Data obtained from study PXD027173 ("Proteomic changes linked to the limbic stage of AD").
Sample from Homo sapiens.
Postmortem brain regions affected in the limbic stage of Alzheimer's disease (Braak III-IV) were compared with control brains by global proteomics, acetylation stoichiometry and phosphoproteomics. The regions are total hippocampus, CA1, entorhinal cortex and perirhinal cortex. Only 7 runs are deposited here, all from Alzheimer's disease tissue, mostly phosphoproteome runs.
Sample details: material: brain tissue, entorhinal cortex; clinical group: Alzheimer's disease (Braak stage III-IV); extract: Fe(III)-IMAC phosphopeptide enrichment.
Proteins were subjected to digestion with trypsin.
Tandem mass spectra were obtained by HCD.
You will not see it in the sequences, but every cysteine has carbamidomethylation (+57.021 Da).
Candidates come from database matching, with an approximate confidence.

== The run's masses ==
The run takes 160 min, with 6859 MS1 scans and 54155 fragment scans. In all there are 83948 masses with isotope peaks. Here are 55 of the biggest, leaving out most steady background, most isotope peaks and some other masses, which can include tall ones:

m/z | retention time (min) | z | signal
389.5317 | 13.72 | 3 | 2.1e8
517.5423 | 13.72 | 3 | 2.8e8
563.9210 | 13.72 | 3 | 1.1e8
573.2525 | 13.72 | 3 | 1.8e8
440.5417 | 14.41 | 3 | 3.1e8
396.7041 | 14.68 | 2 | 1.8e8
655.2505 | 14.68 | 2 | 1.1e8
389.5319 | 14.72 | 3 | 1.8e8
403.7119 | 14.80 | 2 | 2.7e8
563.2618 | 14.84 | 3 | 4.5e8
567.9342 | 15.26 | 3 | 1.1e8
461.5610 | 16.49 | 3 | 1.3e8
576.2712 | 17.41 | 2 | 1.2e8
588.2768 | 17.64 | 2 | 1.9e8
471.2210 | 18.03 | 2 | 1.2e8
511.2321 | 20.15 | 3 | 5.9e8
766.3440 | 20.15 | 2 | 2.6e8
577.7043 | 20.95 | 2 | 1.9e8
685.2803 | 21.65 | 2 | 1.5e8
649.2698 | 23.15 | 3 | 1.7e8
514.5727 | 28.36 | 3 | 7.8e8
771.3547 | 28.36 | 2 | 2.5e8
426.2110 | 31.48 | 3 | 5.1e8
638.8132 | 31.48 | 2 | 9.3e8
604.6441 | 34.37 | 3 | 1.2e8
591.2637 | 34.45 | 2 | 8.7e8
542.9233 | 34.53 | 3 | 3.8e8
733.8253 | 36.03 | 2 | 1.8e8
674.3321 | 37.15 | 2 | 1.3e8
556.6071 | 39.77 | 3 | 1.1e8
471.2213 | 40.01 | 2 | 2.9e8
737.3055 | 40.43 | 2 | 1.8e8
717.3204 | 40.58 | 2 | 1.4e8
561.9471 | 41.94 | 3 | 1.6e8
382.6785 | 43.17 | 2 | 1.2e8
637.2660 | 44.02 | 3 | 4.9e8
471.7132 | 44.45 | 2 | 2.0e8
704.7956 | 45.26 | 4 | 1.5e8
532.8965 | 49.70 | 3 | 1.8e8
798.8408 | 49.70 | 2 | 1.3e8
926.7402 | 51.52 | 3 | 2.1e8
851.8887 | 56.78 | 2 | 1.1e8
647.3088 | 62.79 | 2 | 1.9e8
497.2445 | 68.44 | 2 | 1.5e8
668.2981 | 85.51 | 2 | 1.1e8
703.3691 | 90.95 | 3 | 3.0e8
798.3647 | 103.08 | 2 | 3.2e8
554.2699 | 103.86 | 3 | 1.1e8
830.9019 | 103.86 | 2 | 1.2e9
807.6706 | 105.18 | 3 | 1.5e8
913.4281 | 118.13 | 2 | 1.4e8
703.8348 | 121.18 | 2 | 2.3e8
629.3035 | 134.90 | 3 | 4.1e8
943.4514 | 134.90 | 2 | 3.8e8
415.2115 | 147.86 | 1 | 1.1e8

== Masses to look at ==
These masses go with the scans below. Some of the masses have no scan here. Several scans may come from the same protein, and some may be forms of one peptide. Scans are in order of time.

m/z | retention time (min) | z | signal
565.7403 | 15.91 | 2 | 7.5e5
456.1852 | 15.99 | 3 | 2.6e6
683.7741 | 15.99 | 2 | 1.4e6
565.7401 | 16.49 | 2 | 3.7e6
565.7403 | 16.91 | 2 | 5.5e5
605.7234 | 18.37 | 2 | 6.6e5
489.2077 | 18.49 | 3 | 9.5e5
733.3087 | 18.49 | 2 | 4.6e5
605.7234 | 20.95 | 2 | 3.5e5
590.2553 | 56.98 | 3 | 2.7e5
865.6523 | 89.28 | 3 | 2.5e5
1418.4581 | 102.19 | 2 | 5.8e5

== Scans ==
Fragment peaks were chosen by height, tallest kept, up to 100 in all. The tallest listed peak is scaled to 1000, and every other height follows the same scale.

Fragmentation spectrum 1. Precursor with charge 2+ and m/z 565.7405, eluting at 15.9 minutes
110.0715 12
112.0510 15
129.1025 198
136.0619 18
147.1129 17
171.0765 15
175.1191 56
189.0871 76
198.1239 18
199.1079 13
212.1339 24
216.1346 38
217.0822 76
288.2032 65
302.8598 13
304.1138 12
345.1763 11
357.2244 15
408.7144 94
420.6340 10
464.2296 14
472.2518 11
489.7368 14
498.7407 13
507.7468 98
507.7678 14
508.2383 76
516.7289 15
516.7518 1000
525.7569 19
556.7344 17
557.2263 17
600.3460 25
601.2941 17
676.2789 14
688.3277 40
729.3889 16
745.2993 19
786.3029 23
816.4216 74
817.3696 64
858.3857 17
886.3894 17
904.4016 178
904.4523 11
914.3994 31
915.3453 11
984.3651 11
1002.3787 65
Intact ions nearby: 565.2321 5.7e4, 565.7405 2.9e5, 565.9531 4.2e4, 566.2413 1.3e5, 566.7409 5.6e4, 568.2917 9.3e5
Best hit: KSESEDS(ph)IR
Match probability: 99%
Ions assigned: y1 (175.1191) | y2 (288.2032) | y6 (786.3029) | y7 (915.3453) | y8 (1002.3787) | b2 (216.1346) | b3 (345.1763) | b6 (676.2789) | y3-H3PO4 (357.2244) | y4-H3PO4 (472.2518) | y5-H3PO4 (601.2941) | y6-H3PO4 (688.3277) | y7-H3PO4 (817.3696) | y8-H3PO4 (904.4016) | y8-H2O (984.3651) | b2-H2O (198.1239) | b2-NH3 (199.1079) | b7-H3PO4 (745.2993) | b8-H3PO4 (858.3857) | prec-H3PO4++ (516.7518) | prec-H2O++ (556.7344) | prec-NH3++ (557.2263) | SE-CO internal (189.0871) | SE internal (217.0822) | SES internal (304.1138)

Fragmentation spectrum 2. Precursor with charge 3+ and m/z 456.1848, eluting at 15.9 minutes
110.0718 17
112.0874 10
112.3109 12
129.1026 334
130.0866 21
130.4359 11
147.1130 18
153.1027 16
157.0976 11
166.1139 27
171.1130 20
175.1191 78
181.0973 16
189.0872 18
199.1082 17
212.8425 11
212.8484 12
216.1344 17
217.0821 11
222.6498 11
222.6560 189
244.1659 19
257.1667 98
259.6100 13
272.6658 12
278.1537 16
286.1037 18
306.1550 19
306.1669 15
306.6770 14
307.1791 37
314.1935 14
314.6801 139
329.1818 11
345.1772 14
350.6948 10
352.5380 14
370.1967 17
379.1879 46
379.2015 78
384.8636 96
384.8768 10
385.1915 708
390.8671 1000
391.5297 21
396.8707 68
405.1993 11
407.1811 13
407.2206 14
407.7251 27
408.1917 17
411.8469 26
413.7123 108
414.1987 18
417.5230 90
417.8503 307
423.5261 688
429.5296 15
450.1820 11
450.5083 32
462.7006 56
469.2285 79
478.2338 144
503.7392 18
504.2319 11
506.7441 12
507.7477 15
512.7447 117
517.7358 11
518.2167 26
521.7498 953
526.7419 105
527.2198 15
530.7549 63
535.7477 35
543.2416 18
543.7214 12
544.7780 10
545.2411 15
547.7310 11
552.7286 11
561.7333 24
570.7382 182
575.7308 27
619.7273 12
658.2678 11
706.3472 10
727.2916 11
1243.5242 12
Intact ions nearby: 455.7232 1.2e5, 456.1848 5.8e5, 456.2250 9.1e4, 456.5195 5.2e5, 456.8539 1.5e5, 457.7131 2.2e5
Relative to scan 1, this peptide measures about 236.07 Da heavier. Shared peaks include that scan's b2, b3 and y1.
Best hit: KSES(ph)EDS(ph)IRR
Match probability: 99%
Ions assigned: y1 (175.1191) | y2++ (166.1139) | y3++ (222.6560) | y4++ (306.1550) | y9++ (619.7273) | b2 (216.1344) | b3 (345.1772) | y2-NH3 (314.1935) | y4-H3PO4++ (257.1667) | y5-H3PO4++ (314.6801) | y6-H3PO4++ (379.2015) | y7-H3PO4++ (462.7006) | y8-H3PO4++ (527.2198) | y9-H3PO4++ (570.7382) | b2-NH3 (199.1082) | b4-H3PO4 (414.1987) | b5-H3PO4 (543.2416) | b6-H3PO4 (658.2678) | b9-H3PO4++ (547.7310) | prec-H3PO4+++ (423.5261) | prec-H2O+++ (450.1820) | prec-NH3+++ (450.5083) | immonium R-NH3 (112.0874)

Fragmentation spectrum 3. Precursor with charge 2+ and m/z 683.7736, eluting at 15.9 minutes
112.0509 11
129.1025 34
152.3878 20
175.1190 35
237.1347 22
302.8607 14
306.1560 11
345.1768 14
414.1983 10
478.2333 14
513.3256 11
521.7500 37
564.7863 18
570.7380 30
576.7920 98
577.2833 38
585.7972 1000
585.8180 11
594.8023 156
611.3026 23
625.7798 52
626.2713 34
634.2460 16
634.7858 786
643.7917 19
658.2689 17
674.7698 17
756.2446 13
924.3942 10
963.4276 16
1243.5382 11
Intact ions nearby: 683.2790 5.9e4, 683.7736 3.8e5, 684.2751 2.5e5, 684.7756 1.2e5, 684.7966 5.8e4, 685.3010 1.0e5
Best hit: KSES(ph)EDS(ph)IRR
Match probability: 98%
Ions assigned: y1 (175.1190) | y4 (611.3026) | b3 (345.1768) | b6 (756.2446) | y4-H3PO4 (513.3256) | y7-H3PO4 (924.3942) | y9-H3PO4++ (570.7380) | b4-H3PO4 (414.1983) | b6-H3PO4 (658.2689) | prec-H3PO4++ (634.7858) | prec-H2O++ (674.7698)

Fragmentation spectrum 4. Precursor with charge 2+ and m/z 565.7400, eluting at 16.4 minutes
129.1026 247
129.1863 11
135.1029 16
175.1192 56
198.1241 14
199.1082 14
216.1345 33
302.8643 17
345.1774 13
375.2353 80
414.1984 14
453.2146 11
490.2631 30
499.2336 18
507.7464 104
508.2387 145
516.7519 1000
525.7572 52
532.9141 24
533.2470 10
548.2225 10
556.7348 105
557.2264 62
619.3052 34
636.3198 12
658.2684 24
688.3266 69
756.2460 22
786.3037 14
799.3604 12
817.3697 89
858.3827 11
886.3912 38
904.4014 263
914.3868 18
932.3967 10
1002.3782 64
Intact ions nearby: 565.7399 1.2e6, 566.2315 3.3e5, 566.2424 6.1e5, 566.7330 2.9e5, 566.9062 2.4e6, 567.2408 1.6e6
Same precursor as scan 1. A modification may sit on another residue here, which would move the fragments between the two sites. The peaks in common include that scan's b2, b3, y1, y6 and y8.
Best hit: KSES(ph)EDSIR
Match probability: 99%
Ions assigned: y1 (175.1192) | y3 (375.2353) | y4 (490.2631) | y5 (619.3052) | y6 (786.3037) | y8 (1002.3782) | b2 (216.1345) | b3 (345.1774) | b6 (756.2460) | y6-H3PO4 (688.3266) | y7-H3PO4 (817.3697) | y8-H3PO4 (904.4014) | b2-H2O (198.1241) | b2-NH3 (199.1082) | b4-H3PO4 (414.1984) | b6-H3PO4 (658.2684) | b8-H3PO4 (858.3827) | prec-H3PO4++ (516.7519) | prec-H2O++ (556.7348) | prec-NH3++ (557.2264)

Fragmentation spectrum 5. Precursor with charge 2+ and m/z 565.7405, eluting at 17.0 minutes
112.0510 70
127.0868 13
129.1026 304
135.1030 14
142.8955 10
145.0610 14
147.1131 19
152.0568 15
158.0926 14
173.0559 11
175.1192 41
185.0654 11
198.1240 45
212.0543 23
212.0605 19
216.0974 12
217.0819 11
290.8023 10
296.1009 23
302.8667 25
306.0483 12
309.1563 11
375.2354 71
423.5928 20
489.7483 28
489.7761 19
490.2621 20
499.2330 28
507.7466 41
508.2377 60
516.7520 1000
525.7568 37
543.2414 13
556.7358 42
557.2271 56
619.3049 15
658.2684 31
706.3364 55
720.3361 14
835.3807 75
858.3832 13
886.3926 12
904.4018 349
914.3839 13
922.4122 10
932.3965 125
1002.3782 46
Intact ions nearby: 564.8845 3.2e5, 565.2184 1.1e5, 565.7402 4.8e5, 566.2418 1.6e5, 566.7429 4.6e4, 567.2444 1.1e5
The same precursor as scan 4. A modification may sit on another residue here, which would move the fragments between the two sites. Recurring here: scan 4's y1, y3, y4, y5 and y8.
Best hit: KS(ph)ESEDSIR
Match probability: 99%
Ions assigned: y1 (175.1192) | y3 (375.2354) | y4 (490.2621) | y5 (619.3049) | y6 (706.3364) | y7 (835.3807) | y8 (1002.3782) | b2 (296.1009) | y1-NH3 (158.0926) | y8-H3PO4 (904.4018) | b2-H3PO4 (198.1240) | b5-H3PO4 (543.2414) | b6-H3PO4 (658.2684) | b8-H3PO4 (858.3832) | prec-H3PO4++ (516.7520) | prec-H2O++ (556.7358) | prec-NH3++ (557.2271) | ES internal (217.0819)

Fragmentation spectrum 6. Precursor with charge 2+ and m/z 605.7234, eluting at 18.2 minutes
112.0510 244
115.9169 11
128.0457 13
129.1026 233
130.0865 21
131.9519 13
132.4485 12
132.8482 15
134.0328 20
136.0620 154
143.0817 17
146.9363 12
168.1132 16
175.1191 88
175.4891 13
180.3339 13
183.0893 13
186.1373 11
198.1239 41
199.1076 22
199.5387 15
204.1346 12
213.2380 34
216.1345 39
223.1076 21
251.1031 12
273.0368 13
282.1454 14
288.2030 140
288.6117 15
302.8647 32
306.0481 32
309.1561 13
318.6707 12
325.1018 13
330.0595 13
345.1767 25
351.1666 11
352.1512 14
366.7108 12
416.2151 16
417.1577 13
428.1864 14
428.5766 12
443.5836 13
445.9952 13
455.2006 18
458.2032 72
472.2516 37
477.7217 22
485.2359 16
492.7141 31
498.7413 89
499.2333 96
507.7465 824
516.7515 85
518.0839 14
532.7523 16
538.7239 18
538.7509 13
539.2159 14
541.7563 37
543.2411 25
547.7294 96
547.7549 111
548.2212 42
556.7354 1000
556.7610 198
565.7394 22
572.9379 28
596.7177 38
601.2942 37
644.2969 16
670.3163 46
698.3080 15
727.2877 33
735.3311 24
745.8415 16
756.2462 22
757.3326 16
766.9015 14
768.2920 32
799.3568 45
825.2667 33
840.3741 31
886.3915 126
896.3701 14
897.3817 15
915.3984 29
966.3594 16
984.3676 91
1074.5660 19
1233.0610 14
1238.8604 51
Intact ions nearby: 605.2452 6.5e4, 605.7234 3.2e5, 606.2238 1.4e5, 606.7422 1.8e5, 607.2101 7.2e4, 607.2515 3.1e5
Against scan 1, the neutral mass is about 79.97 Da heavier. The peaks in common include scan 1's b2, b3, y1 and y2. Moved by the same mass: that scan's b6 to 756.2462.
Best hit: KSES(ph)EDS(ph)IR
Match probability: 99%
Ions assigned: y1 (175.1191) | y2 (288.2030) | y3 (455.2006) | b2 (216.1345) | b3 (345.1767) | b6 (756.2462) | y4-H3PO4 (472.2516) | y5-H3PO4 (601.2942) | y6-H3PO4 (768.2920) | y8-H3PO4 (984.3676) | b2-H2O (198.1239) | b2-NH3 (199.1076) | b5-H3PO4 (543.2411) | b7-H3PO4 (825.2667) | prec-H3PO4++ (556.7354) | prec-H2O++ (596.7177)

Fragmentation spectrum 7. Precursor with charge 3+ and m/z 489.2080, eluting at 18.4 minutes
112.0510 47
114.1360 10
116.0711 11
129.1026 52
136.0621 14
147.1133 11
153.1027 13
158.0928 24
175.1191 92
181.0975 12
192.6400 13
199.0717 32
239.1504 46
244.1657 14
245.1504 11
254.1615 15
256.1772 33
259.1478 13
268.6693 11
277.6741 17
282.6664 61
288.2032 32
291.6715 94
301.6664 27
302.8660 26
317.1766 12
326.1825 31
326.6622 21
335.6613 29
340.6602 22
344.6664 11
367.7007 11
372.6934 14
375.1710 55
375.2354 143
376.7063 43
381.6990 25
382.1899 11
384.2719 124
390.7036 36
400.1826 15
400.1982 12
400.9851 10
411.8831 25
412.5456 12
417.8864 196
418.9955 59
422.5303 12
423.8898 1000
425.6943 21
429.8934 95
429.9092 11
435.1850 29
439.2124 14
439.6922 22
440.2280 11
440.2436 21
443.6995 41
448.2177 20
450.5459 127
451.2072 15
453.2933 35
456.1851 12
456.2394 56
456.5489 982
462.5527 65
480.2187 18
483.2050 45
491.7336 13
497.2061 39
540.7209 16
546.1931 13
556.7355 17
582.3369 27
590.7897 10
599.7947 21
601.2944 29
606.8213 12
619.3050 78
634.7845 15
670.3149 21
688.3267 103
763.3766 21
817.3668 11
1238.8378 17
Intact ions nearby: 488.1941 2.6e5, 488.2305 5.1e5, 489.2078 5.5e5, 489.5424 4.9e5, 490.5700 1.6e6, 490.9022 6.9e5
Against scan 5, this peptide measures about 335.14 Da heavier. Recurring here: scan 5's y1, y3 and y5.
Best hit: VRKS(ph)ES(ph)EDSIR
Match probability: 99%
Ions assigned: y1 (175.1191) | y2 (288.2032) | y3 (375.2354) | y5 (619.3050) | y10+++ (456.1851) | b2 (256.1772) | b3 (384.2719) | b3++ (192.6400) | b5++ (340.6602) | b8++ (546.1931) | y1-NH3 (158.0928) | y5-H2O (601.2944) | y6-H3PO4 (688.3267) | y6-H3PO4++ (344.6664) | y7-H3PO4 (817.3668) | y9-H3PO4++ (556.7355) | y10-H3PO4++ (634.7845) | b2-NH3 (239.1504) | b4-H3PO4 (453.2933) | b5-H3PO4 (582.3369) | b5-H3PO4++ (291.6715) | b6-H3PO4++ (375.1710) | b7-H3PO4++ (439.6922) | b8-H3PO4++ (497.2061) | b9-H3PO4++ (540.7209) | prec-H3PO4+++ (456.5489) | prec-H2O+++ (483.2050)

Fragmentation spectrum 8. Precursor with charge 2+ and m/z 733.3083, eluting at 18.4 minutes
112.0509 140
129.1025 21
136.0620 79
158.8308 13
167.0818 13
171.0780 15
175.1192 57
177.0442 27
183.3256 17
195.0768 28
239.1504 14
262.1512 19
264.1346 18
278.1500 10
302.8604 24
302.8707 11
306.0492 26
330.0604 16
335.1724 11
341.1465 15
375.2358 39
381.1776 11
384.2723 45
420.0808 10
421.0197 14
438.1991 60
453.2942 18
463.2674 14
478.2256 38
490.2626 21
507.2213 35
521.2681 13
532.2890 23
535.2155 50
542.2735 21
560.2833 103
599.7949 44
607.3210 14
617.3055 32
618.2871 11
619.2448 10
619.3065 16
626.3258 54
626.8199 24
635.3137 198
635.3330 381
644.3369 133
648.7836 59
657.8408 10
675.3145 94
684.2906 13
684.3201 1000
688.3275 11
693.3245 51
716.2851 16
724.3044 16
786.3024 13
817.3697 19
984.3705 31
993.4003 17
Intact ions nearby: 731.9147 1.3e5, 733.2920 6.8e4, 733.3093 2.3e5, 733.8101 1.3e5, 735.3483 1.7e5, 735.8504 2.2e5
The same neutral mass as scan 7, in a different charge state and at about the same time. Recurring here: scan 7's b3, y1, y3 and y5.
Best hit: VRKS(ph)ES(ph)EDSIR
Match probability: 99%
Ions assigned: y1 (175.1192) | y3 (375.2358) | y4 (490.2626) | y5 (619.3065) | y6 (786.3024) | b3 (384.2723) | y6-H3PO4 (688.3275) | y7-H3PO4 (817.3697) | y8-H3PO4 (984.3705) | b2-NH3 (239.1504) | b4-H3PO4 (453.2942) | b8-H3PO4 (993.4003) | prec-H3PO4++ (684.3201) | prec-H2O++ (724.3044)

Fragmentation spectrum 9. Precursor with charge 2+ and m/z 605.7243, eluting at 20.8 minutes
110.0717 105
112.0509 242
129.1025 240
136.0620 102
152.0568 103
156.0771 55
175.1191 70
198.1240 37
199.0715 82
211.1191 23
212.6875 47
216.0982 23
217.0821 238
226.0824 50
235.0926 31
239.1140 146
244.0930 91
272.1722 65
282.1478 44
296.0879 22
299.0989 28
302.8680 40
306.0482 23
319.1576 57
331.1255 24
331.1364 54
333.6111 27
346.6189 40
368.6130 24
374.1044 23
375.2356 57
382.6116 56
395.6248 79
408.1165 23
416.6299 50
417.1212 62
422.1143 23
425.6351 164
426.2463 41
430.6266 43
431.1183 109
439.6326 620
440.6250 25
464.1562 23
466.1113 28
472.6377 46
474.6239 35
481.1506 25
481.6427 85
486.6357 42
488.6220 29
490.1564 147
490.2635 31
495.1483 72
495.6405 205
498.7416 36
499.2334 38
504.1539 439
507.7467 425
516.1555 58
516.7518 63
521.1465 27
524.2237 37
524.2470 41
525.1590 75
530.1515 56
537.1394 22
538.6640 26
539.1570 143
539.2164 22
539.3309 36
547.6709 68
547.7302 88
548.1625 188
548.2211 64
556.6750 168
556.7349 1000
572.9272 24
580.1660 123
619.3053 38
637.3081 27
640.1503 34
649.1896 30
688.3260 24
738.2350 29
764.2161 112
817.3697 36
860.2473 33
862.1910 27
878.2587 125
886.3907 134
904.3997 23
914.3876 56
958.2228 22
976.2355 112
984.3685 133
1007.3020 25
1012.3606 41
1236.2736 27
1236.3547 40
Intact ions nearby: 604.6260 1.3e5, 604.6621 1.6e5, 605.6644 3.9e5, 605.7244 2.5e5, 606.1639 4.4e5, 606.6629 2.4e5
Relative to scan 5, the neutral mass is about 79.97 Da heavier. The peaks in common include that scan's y1, y3, y4 and y5.
Best hit: KS(ph)ES(ph)EDSIR
Match probability: 99%
Ions assigned: y1 (175.1191) | y3 (375.2356) | y4 (490.2635) | y5 (619.3053) | y6-H3PO4 (688.3260) | y7-H3PO4 (817.3697) | y8-H3PO4 (984.3685) | b2-H3PO4 (198.1240) | b3-NH3 (408.1165) | b6-H3PO4 (738.2350) | prec-H3PO4++ (556.7349)

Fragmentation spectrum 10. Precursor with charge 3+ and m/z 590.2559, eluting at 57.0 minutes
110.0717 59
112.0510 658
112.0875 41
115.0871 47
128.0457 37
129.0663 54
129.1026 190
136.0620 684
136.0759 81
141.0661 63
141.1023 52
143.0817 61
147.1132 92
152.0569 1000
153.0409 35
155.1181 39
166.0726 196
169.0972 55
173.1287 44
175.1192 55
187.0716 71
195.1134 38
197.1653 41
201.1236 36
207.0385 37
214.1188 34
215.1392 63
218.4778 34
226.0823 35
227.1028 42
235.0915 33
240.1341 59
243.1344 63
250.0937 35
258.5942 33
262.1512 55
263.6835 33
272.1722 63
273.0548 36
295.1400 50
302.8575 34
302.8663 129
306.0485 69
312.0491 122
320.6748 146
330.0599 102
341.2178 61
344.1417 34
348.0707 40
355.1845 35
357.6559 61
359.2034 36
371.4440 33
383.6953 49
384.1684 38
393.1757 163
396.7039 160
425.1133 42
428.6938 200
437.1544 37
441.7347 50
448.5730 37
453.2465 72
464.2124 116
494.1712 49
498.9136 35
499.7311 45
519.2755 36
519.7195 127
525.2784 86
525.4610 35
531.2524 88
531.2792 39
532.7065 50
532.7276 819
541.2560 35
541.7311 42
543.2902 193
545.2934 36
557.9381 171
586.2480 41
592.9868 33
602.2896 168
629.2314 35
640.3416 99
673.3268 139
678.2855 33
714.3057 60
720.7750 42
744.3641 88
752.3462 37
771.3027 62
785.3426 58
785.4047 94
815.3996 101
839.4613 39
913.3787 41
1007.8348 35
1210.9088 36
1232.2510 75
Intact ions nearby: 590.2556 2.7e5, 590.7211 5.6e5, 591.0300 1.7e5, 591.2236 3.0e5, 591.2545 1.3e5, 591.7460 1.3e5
Best hit: QQEEAQAAAAAAS(ph)AESR
Match probability: 85%
Not ruled out: none of these (confidence 15%)
Ions assigned: y1 (175.1192) | y2 (262.1512) | y5 (629.2314) | y7 (771.3027) | y9 (913.3787) | b5 (586.2480) | b6 (714.3057) | b7 (785.3426) | y5-H3PO4 (531.2524) | y6-H3PO4 (602.2896) | y7-H3PO4 (673.3268) | y8-H3PO4 (744.3641) | y9-H3PO4 (815.3996) | y11-NH3++ (519.7195) | immonium R-NH3 (112.0875)

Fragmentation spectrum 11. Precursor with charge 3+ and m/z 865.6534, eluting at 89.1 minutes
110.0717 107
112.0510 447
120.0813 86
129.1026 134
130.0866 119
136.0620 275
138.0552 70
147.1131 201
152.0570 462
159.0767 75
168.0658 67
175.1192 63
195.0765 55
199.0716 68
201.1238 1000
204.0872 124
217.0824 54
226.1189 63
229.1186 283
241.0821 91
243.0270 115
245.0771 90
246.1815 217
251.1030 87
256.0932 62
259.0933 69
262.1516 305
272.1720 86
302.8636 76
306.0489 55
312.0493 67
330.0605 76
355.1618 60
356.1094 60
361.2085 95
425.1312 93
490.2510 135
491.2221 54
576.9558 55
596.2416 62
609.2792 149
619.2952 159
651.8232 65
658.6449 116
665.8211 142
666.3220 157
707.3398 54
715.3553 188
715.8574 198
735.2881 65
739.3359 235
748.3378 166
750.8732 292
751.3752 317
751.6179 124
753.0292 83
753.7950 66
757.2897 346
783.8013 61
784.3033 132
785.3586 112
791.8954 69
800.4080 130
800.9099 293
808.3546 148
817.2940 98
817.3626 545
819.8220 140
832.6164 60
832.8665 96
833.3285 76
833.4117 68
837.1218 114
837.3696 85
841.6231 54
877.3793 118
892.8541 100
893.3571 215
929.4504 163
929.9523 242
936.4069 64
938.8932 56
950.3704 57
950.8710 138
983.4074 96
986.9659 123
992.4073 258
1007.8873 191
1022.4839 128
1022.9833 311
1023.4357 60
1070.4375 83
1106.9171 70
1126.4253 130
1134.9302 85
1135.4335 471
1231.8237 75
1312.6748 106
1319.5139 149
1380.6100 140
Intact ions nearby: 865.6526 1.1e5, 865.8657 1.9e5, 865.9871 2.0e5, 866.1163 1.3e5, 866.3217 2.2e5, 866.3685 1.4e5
Best hit: DIGS(ph)ENDFADDEHSTFEDNDSR
Match probability: 99%
Ions assigned: y1 (175.1192) | y2 (262.1516) | y4 (491.2221) | y6 (735.2881) | y8 (983.4074) | y9 (1070.4375) | y13++ (783.8013) | y15++ (892.8541) | y16++ (950.3704) | b2 (229.1186) | y11-NH3 (1319.5139) | y20-H3PO4++ (1134.9302) | b4-H3PO4 (355.1618) | a2 (201.1238) | immonium H (110.0717) | immonium F (120.0813)

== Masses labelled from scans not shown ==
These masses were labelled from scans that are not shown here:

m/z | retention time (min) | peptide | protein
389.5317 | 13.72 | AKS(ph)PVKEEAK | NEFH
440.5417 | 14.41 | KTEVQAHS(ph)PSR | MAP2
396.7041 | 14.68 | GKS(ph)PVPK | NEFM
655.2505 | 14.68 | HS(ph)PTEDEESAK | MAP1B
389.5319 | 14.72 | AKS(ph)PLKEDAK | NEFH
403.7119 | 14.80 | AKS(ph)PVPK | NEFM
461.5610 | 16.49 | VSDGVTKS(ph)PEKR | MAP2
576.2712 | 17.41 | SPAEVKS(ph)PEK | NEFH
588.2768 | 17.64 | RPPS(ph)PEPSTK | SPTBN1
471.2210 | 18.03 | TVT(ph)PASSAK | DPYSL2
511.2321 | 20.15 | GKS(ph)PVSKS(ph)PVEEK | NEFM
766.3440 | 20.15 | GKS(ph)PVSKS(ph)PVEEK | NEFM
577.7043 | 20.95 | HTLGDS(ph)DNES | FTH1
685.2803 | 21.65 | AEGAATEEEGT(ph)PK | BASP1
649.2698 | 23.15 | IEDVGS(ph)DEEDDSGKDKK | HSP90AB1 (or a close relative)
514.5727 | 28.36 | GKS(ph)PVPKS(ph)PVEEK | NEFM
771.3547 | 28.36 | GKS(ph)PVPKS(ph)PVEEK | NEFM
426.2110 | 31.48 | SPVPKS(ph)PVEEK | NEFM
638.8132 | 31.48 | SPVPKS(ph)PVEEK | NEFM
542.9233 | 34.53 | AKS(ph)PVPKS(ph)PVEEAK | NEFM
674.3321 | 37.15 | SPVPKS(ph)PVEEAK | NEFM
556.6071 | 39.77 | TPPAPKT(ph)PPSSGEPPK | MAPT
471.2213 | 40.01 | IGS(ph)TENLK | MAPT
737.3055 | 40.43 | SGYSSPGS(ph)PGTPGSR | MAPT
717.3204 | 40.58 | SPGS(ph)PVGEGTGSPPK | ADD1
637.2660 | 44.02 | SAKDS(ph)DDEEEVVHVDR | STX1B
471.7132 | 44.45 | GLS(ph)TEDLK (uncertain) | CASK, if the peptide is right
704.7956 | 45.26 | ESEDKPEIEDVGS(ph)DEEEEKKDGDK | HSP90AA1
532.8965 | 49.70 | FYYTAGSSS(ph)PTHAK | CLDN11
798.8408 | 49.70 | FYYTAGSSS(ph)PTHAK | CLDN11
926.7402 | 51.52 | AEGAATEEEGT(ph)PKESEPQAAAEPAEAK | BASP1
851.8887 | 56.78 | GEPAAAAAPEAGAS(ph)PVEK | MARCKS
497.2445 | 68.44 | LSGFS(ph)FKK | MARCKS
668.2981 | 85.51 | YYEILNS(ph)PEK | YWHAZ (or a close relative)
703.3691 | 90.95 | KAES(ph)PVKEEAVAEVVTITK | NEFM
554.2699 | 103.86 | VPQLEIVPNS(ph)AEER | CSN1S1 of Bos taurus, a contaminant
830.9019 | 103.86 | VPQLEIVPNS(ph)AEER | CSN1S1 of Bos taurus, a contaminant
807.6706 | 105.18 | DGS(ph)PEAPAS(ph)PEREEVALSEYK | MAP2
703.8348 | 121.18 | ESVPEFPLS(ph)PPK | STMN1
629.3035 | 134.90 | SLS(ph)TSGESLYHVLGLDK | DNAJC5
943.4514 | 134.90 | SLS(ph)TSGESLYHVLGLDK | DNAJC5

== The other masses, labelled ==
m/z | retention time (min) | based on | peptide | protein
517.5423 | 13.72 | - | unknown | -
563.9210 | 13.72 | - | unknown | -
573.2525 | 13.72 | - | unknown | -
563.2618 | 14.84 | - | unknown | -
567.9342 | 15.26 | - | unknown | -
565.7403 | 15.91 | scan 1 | KSESEDS(ph)IR | SCN2A (or a close relative)
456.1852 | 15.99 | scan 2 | KSES(ph)EDS(ph)IRR | SCN2A (or a close relative)
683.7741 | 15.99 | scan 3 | KSES(ph)EDS(ph)IRR | SCN2A (or a close relative)
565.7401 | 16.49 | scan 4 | KSES(ph)EDSIR | SCN2A (or a close relative)
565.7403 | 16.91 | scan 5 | KS(ph)ESEDSIR | SCN2A (or a close relative)
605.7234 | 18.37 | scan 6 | KSES(ph)EDS(ph)IR | SCN2A (or a close relative)
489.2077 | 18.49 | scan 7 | VRKS(ph)ES(ph)EDSIR | SCN2A
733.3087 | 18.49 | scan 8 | VRKS(ph)ES(ph)EDSIR | SCN2A
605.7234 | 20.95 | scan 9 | KS(ph)ES(ph)EDSIR | SCN2A (or a close relative)
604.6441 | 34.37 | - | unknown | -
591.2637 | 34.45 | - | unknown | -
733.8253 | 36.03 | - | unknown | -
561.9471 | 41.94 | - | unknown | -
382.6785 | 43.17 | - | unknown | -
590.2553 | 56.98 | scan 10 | QQEEAQAAAAAAS(ph)AESR | SCN2A
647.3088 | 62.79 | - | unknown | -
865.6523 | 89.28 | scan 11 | DIGS(ph)ENDFADDEHSTFEDNDSR | SCN2A
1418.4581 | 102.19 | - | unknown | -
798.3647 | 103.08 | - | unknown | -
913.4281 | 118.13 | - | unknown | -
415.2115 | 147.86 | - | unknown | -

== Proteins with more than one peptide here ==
- Scans 1, 2, 3, 4, 5, 6, 7, 8, 9, 10 and 11: 5 peptides of Sodium channel protein type 2 subunit alpha (SCN2A, Q99250). These scans cover residues 456-472, 523-534 and 586-607 of its 2005 residues. 2 of the peptides could also come from a close relative.